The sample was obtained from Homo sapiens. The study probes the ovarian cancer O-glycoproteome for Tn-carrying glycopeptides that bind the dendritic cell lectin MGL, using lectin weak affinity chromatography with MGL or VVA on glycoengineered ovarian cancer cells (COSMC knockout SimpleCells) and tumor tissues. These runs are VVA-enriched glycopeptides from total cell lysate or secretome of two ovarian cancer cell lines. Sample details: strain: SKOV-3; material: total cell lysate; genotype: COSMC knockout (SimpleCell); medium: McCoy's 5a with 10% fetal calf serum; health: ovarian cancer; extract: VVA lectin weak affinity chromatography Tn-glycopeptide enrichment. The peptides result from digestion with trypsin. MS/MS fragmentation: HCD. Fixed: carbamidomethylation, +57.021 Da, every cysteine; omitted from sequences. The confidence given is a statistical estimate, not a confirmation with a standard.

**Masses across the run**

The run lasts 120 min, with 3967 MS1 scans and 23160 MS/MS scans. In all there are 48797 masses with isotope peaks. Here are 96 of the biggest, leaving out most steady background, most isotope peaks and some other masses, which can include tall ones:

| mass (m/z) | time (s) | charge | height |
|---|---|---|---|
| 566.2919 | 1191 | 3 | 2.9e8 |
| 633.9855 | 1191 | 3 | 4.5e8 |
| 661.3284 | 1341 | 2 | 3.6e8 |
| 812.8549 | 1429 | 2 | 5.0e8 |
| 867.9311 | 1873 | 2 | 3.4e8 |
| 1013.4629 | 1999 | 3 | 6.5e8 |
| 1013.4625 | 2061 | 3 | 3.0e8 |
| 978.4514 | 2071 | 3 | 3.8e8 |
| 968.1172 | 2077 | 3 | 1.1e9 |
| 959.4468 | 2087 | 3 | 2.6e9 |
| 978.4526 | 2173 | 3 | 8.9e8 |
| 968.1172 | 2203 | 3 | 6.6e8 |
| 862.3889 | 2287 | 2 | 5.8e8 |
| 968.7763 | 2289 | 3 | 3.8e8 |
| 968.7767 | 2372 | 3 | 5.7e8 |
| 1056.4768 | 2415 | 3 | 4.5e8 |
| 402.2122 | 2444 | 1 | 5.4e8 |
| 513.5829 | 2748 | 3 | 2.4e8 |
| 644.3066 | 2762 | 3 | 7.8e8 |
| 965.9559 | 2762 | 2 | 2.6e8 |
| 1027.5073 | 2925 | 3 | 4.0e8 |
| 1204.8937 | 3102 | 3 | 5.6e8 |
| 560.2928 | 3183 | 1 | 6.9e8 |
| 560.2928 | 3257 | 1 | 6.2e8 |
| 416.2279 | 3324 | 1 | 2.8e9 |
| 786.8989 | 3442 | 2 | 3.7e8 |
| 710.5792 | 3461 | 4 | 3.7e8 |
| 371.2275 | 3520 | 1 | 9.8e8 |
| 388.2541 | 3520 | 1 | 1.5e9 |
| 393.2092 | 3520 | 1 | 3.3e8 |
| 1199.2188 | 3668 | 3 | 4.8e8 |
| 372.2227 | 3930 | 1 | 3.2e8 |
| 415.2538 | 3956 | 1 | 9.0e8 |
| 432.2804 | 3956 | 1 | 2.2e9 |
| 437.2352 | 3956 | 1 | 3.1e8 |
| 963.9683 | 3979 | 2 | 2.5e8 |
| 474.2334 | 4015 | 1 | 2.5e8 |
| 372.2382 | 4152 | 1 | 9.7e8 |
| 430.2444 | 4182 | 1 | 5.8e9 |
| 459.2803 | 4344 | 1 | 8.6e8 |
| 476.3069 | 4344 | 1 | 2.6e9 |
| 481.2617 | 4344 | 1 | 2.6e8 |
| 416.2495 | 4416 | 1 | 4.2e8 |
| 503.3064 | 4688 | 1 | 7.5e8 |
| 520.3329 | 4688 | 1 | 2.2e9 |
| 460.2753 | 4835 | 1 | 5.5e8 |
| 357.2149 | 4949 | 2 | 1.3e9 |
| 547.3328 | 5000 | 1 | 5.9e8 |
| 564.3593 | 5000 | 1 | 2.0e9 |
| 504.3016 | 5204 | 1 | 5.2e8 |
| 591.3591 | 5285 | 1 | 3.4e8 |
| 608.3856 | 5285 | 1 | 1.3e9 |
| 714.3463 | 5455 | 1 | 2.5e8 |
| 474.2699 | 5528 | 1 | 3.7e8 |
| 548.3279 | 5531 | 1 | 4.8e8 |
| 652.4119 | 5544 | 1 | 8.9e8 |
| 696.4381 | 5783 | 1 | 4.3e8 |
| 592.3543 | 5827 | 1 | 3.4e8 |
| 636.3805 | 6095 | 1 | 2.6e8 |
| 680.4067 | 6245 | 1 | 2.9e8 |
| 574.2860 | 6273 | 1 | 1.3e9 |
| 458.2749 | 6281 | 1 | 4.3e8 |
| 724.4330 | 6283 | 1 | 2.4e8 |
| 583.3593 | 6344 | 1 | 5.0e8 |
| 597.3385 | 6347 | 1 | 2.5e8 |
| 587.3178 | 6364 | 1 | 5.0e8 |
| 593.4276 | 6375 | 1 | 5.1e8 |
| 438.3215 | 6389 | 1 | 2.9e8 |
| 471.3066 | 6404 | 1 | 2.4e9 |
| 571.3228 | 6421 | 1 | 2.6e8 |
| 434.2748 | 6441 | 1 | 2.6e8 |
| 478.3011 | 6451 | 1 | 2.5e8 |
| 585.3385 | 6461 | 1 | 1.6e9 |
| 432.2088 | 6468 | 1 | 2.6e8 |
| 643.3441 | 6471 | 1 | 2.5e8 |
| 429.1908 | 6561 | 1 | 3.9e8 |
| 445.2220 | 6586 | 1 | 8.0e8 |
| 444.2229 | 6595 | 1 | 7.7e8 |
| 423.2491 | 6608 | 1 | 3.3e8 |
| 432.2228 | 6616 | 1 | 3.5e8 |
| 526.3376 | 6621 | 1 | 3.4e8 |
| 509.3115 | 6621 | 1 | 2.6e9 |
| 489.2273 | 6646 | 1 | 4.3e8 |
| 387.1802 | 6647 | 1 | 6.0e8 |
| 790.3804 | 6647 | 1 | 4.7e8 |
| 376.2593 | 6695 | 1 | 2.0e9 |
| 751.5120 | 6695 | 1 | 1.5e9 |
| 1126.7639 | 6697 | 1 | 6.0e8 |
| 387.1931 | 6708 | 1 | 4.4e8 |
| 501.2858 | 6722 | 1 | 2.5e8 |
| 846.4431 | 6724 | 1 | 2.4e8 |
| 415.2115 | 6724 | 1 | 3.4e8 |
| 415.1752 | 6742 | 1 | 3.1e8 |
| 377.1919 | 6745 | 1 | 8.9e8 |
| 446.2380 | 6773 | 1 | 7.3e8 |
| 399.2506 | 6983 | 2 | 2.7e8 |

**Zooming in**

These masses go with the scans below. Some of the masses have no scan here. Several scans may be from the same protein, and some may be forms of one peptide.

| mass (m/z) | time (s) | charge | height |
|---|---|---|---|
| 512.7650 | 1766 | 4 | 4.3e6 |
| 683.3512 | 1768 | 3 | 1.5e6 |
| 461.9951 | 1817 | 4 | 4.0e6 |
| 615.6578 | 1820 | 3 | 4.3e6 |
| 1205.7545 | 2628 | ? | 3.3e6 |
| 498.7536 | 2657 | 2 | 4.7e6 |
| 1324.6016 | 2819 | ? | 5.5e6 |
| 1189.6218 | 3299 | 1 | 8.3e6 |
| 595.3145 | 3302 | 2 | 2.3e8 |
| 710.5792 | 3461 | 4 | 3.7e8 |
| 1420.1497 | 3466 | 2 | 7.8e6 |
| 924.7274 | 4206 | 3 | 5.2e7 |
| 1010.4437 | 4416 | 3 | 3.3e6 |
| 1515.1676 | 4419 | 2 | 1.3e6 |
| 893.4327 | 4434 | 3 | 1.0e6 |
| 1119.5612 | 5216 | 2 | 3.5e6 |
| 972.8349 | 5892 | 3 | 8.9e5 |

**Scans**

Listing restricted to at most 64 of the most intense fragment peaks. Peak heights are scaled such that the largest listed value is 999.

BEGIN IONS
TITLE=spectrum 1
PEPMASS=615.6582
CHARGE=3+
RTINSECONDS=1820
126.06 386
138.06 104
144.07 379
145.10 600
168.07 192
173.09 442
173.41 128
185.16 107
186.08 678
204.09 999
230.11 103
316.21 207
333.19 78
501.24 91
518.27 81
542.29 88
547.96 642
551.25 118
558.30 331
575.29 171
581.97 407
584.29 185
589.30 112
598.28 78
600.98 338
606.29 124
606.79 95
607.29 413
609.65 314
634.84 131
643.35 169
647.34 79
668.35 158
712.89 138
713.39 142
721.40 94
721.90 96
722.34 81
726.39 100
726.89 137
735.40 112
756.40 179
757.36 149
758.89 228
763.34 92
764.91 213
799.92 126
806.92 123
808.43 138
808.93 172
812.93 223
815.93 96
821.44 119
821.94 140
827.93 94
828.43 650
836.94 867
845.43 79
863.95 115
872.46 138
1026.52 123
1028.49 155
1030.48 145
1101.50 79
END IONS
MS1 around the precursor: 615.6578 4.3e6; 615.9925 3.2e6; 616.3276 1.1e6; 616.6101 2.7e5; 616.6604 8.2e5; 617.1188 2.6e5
Match: TAGSSGVTAGRPRPT[+203.0794]AR
Assignment confidence: 35%
Labelled peaks: a2+ = 145.10 | b2+ = 173.09 | b3+ = 230.11 | y15+++ = 558.30 | y16+++ = 581.97 | prec-H2O+++ = 609.65 | y10-NH3++ = 634.84 | y10++ = 643.35 | y4+ = 647.34 | y12-NH3++ = 712.89 | y12-NH3++ isotope = 713.39 | y12++ = 721.40 | y12++ isotope = 721.90 | y13-NH3++ = 756.40 | y13++ = 764.91 | y14-NH3++ = 799.92 | y14++ = 808.43 | y14++ isotope = 808.93 | y15-H2O++ = 827.93 | y15-NH3++ = 828.43 | y15++ = 836.94 | y16-NH3++ = 863.95 | y16++ = 872.46

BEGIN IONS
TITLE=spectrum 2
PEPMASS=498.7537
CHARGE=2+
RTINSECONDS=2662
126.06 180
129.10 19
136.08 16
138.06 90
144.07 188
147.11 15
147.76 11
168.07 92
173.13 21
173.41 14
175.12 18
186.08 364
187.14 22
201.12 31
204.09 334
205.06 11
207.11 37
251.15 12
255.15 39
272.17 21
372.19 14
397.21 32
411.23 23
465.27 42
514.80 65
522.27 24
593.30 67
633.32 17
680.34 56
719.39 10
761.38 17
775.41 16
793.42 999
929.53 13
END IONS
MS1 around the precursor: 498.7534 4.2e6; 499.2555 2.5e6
Match: ISASYPR, carrying O-linked sugar of composition HexNAc1 (+203.079 Da) at an undetermined site
Assignment confidence: 90%
Labelled peaks: imm. Y = 136.08 | ox HexNAc fragment = 138.06 | ox HexNAc fragment = 144.07 | ox HexNAc-2H2O = 168.07 | a2+ = 173.13 | y1+ = 175.12 | ox HexNAc-H2O = 186.08 | b2+ = 201.12 | ox HexNAc = 204.09 | y2-NH3+ = 255.15 | y2+ = 272.17 | Y0++ = 397.21 | y4+ = 522.27 | y5+ = 593.30 | y6+ = 680.34 | Y0+ = 793.42

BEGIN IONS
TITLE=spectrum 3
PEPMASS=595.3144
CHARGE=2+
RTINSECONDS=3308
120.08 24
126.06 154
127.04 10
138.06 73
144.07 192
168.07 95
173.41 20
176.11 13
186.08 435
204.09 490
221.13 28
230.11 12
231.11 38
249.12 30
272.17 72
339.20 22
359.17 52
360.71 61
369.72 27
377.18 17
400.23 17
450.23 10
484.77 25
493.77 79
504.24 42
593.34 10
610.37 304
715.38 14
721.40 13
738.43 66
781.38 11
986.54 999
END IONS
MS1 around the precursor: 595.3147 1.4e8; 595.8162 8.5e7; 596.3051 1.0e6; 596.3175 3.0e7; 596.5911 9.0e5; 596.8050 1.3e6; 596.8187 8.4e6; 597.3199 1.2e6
Match: FT[+203.0794]QPLQPR
Assignment confidence: 90%
Labelled peaks: imm. F = 120.08 | ox HexNAc fragment = 138.06 | ox HexNAc fragment = 144.07 | ox HexNAc-2H2O = 168.07 | ox HexNAc-H2O = 186.08 | ox HexNAc = 204.09 | a2+ = 221.13 | int TQ = 230.11 | b2-H2O+ = 231.11 | b2+ = 249.12 | y2+ = 272.17 | int QPL = 339.20 | b3-H2O+ = 359.17 | y6++ = 369.72 | b3+ = 377.18 | y3+ = 400.23 | Y0++ = 493.77 | y5-NH3+ = 593.34 | y5+ = 610.37 | b6+ = 715.38 | y6-NH3+ = 721.40 | y6+ = 738.43 | Y0+ = 986.54

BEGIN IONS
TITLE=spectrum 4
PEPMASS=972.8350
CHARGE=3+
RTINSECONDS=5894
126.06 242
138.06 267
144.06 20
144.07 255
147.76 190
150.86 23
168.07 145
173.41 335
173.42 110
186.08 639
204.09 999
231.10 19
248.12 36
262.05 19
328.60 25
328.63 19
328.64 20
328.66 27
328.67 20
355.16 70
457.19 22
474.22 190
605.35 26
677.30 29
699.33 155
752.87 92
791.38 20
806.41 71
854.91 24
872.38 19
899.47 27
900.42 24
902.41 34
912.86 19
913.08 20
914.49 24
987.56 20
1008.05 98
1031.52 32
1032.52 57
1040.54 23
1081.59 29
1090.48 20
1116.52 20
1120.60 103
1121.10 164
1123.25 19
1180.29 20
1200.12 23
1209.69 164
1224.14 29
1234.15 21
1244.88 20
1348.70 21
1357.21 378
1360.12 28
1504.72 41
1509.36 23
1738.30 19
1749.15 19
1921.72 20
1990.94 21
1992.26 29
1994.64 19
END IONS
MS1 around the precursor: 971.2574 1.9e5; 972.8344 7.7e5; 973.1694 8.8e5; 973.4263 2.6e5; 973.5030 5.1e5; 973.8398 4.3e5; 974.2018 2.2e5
Match: unassigned

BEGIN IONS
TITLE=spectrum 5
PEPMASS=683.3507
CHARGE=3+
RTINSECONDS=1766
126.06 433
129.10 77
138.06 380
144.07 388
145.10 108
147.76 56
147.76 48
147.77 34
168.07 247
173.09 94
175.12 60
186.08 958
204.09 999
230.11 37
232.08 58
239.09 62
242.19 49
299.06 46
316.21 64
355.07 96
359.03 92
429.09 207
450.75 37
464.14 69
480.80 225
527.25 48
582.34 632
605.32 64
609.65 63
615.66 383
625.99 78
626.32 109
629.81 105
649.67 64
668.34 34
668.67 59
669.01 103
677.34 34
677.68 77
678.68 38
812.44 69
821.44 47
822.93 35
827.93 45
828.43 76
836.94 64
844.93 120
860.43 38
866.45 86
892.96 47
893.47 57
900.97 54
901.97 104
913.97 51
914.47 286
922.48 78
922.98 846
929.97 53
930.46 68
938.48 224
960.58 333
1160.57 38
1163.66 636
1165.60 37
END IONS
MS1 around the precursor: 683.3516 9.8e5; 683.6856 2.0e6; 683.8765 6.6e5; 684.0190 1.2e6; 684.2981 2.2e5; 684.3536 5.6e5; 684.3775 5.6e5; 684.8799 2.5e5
Match: TAGSSGVT[+203.0794]AGRPRPT[+203.0794]AR
Assignment confidence: 30%
Labelled peaks: a2+ = 145.10 | b2+ = 173.09 | y1+ = 175.12 | b3+ = 230.11 | y6++ = 450.75 | y15+++ = 625.99 | y15+++ isotope = 626.32 | y16+++ = 649.67 | prec-H2O+++ = 677.34 | prec-H2O+++ isotope = 677.68 | y12++ = 822.93 | y13++ = 866.45 | y14-H2O++ = 900.97 | y15-NH3++ = 929.97 | y15-NH3++ isotope = 930.46 | y15++ = 938.48

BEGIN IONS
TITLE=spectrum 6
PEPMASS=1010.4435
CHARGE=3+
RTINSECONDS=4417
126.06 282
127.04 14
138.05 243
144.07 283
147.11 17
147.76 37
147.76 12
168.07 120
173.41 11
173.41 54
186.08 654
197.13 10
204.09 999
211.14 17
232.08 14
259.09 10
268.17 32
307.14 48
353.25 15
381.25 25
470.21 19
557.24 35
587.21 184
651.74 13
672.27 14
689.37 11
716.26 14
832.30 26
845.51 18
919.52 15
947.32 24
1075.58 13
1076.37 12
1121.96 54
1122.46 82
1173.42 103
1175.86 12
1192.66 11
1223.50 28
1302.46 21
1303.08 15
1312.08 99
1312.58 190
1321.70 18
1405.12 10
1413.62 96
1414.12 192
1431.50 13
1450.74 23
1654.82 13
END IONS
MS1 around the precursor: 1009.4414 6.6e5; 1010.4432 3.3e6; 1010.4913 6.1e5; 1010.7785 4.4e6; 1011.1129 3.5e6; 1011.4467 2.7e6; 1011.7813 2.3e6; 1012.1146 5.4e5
Match: IPVAPPTTAASSVEEPEDCDSYCK + O-linked sugar of composition HexNAc2 (+406.159 Da) (site open)
Assignment confidence: 90%
Labelled peaks: ox HexNAc fragment = 138.05 | ox HexNAc fragment = 144.07 | y1+ = 147.11 | ox HexNAc-2H2O = 168.07 | ox HexNAc-H2O = 186.08 | int PV = 197.13 | ox HexNAc = 204.09 | b2+ = 211.14 | int EE = 259.09 | int PVA = 268.17 | y2+ = 307.14 | a4+ = 353.25 | b4+ = 381.25 | y3+ = 470.21 | y4+ = 557.24 | y9++ = 587.21 | y10++ = 651.74 | y5+ = 672.27 | y11++ = 716.26 | y6+ = 832.30 | b10+ = 919.52 | y7+ = 947.32 | b12-H2O+ = 1075.58 | y8+ = 1076.37 | y20++ = 1121.96 | y20++ isotope = 1122.46 | y9+ = 1173.42 | b13+ = 1192.66 | y10+ = 1302.46 | Y0++ = 1312.08 | Y0++ isotope = 1312.58 | b14+ = 1321.70 | Y1++ = 1413.62 | Y1++ isotope = 1414.12 | y11+ = 1431.50 | b15+ = 1450.74

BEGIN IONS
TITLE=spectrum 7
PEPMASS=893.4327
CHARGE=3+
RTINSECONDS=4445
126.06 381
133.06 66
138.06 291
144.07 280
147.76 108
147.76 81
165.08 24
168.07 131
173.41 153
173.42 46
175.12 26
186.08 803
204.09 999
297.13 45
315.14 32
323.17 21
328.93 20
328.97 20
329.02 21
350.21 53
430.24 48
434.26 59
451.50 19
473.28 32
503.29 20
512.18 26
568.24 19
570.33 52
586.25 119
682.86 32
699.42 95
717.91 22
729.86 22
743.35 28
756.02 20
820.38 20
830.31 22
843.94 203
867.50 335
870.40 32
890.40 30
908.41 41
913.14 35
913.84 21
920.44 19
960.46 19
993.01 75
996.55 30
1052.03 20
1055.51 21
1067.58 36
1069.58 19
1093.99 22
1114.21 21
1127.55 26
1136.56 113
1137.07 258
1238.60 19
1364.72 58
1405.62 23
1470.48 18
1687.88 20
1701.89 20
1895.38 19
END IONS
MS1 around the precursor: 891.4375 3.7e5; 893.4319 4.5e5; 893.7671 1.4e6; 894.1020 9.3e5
Match: no confident match

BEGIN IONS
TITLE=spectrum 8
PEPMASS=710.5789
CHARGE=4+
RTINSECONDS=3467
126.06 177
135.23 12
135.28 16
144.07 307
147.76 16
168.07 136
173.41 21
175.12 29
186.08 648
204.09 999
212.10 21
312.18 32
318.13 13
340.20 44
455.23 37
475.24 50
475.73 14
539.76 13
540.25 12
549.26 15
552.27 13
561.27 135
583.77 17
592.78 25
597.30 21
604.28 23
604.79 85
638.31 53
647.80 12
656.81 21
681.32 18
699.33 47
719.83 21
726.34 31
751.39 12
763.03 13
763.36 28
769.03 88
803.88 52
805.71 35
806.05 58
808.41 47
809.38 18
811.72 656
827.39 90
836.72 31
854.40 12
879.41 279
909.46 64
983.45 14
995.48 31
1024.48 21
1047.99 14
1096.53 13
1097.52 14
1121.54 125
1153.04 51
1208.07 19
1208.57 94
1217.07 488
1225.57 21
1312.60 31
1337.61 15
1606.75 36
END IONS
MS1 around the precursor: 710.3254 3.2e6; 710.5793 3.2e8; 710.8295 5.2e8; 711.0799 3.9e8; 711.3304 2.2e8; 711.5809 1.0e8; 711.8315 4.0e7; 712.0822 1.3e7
Match: not identified

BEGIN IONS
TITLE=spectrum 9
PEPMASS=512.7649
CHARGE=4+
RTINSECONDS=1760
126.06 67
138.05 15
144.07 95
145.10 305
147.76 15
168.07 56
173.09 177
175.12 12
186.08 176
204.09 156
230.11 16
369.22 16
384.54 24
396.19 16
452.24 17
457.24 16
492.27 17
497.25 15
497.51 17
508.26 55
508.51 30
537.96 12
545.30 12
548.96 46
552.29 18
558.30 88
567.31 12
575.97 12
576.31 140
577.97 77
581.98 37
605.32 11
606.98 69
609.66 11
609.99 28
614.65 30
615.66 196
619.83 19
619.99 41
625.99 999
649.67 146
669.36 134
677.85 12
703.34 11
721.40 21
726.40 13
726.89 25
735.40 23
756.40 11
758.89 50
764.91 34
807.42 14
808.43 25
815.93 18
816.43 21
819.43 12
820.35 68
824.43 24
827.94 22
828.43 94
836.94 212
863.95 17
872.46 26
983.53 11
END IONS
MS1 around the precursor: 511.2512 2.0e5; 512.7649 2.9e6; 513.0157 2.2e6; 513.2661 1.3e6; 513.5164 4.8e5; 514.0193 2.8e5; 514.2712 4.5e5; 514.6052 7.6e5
Match: T[+203.0794]AGSSGVT[+203.0794]AGRPRPTAR
Assignment confidence: 15%
Competing matches: T[+203.0794]AGSSGVTAGRPRPT[+203.0794]AR (prob. 15%)
Labelled peaks (top candidate): y1+ = 175.12 | prec-H2O++++ = 508.26 | prec-NH3++++ = 508.51 | y15+++ = 558.30 | y16+++ = 581.98 | y12++ = 721.40 | y13-NH3++ = 756.40 | y13++ = 764.91 | y14++ = 808.43 | y15-H2O++ = 827.94 | y15-NH3++ = 828.43 | y15++ = 836.94 | y16-NH3++ = 863.95 | y16++ = 872.46

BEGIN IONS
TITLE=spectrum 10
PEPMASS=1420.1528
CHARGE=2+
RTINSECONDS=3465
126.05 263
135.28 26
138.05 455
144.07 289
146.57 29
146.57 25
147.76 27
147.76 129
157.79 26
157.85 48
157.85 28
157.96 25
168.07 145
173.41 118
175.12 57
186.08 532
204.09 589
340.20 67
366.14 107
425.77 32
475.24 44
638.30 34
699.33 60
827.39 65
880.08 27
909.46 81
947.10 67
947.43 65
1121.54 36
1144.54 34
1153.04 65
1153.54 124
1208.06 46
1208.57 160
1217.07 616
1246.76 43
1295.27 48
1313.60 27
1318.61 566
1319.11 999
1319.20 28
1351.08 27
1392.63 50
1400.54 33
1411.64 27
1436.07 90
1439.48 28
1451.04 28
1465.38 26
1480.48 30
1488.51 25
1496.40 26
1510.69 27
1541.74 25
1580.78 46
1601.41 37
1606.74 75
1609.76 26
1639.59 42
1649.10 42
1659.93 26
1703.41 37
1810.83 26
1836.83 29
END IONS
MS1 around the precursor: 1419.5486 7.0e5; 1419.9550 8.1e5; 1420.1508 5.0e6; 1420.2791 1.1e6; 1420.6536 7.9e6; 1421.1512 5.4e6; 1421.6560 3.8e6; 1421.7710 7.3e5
Match: GAPN[+203.0794]KEET[+203.0794]PATESPDTGLYYHR
Assignment confidence: 35%
Labelled peaks: y1+ = 175.12 | y3+ = 475.24 | y4+ = 638.30 | y7+ = 909.46 | y15-NH3++ = 947.43 | y9+ = 1121.54 | y10+ = 1208.57 | prec-NH3++ = 1411.64 | y14+ = 1606.74

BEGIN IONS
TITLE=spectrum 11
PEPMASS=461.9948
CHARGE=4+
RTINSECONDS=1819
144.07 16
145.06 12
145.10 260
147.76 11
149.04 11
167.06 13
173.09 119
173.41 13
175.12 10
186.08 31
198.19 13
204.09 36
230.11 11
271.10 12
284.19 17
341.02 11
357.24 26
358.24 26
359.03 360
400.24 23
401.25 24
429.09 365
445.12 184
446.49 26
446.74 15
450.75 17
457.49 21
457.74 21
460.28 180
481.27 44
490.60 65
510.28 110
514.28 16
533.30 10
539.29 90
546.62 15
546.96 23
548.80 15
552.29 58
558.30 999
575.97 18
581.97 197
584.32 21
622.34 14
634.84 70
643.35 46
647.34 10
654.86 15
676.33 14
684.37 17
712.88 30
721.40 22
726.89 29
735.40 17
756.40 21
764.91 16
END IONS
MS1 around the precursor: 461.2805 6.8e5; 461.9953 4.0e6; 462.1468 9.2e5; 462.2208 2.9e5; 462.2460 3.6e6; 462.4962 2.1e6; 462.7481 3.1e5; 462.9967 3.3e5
Match: TAGSSGVTAGRPRPT[+203.0794]AR
Assignment confidence: 85%
Labelled peaks: int GS = 145.06 | a2+ = 145.10 | b2+ = 173.09 | y1+ = 175.12 | b3+ = 230.11 | y6++ = 450.75 | prec-H2O++++ = 457.49 | prec-NH3++++ = 457.74 | y12+++ = 481.27 | y13+++ = 510.28 | y14+++ = 539.29 | y8-NH3++ = 548.80 | y15+++ = 558.30 | y16+++ = 581.97 | y9-NH3++ = 584.32 | y10-NH3++ = 634.84 | y10++ = 643.35 | y4+ = 647.34 | y11-NH3++ = 684.37 | y12-NH3++ = 712.88 | y12++ = 721.40 | y13-NH3++ = 756.40 | y13++ = 764.91

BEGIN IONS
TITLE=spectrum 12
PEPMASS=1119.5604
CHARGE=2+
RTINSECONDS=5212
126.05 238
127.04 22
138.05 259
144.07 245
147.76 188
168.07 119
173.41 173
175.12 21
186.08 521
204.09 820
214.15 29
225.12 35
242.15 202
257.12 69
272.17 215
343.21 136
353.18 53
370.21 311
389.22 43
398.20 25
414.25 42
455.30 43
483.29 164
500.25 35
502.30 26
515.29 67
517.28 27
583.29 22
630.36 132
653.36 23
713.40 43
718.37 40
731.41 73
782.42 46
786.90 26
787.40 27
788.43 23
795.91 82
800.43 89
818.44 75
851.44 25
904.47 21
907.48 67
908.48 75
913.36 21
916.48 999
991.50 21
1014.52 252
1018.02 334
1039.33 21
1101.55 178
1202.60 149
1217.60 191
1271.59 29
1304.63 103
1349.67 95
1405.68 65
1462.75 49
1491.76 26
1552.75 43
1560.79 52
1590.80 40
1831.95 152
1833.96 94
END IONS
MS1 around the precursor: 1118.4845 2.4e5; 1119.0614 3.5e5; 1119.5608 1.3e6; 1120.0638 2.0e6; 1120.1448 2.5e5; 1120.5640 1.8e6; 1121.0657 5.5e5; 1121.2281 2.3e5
Match: IQQLFTS[+203.0794]PESS[+203.0794]VTAAPR
Assignment confidence: 30%
Competing matches: IQQLFT[+203.0794]SPESS[+203.0794]VTAAPR (prob. 20%); IQQLFTS[+203.0794]PESSVT[+203.0794]AAPR (prob. 15%); IQQLFT[+203.0794]SPESSVT[+203.0794]AAPR (prob. 10%)
Labelled peaks (top candidate): y1+ = 175.12 | a2+ = 214.15 | b2-NH3+ = 225.12 | b2+ = 242.15 | y2+ = 272.17 | y3+ = 343.21 | b3-NH3+ = 353.18 | b3+ = 370.21 | int QLF = 389.22 | y4+ = 414.25 | a4+ = 455.30 | b4+ = 483.29 | y5+ = 515.29 | int QQLF = 517.28 | b5+ = 630.36 | b6-H2O+ = 713.40 | b6+ = 731.41 | y7+ = 904.47 | y8+ = 991.50 | b8-NH3+ = 1101.55 | y10+ = 1217.60

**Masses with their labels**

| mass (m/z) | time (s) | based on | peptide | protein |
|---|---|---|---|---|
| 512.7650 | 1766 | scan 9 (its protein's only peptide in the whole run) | T[+203.0794]AGSSGVT[+203.0794]AGRPRPTAR (only a guess) | LOX, if the peptide is right (rests on one peptide) |
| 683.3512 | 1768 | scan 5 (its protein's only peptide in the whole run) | TAGSSGVT[+203.0794]AGRPRPT[+203.0794]AR (only a guess) | LOX, if the peptide is right (rests on one peptide) |
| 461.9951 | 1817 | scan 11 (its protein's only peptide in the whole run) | TAGSSGVTAGRPRPT[+203.0794]AR | LOX (rests on one peptide) |
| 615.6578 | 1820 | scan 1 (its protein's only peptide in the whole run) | TAGSSGVTAGRPRPT[+203.0794]AR (only a guess) | LOX, if the peptide is right (rests on one peptide) |
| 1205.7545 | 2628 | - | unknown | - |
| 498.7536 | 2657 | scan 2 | ISASYPR, carrying O-linked sugar of composition HexNAc1 (+203.079 Da) at an undetermined site | MANEAL |
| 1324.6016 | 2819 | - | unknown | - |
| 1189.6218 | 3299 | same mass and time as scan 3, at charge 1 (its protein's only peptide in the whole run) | FT[+203.0794]QPLQPR | DCBLD2 (rests on one peptide) |
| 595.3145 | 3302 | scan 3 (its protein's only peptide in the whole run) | FT[+203.0794]QPLQPR | DCBLD2 (rests on one peptide) |
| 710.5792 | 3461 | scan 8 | unknown | - |
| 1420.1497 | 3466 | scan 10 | GAPN[+203.0794]KEET[+203.0794]PATESPDTGLYYHR (only a guess) | NUCB1, if the peptide is right |
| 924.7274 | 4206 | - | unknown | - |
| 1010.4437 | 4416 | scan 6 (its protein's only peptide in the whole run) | IPVAPPTTAASSVEEPEDCDSYCK plus O-linked sugar of composition HexNAc2 (+406.159 Da), site not determined | NTN1 (rests on one peptide) |
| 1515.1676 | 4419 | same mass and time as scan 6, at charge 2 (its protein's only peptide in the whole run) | IPVAPPTTAASSVEEPEDCDSYCK and O-linked sugar of composition HexNAc2 (+406.159 Da), position not fixed by the fragments | NTN1 (rests on one peptide) |
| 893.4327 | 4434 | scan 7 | unknown | - |
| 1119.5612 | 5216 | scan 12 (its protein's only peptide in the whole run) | IQQLFTS[+203.0794]PESS[+203.0794]VTAAPR (only a guess) | FAM3A, if the peptide is right (rests on one peptide) |
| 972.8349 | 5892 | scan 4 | unknown | - |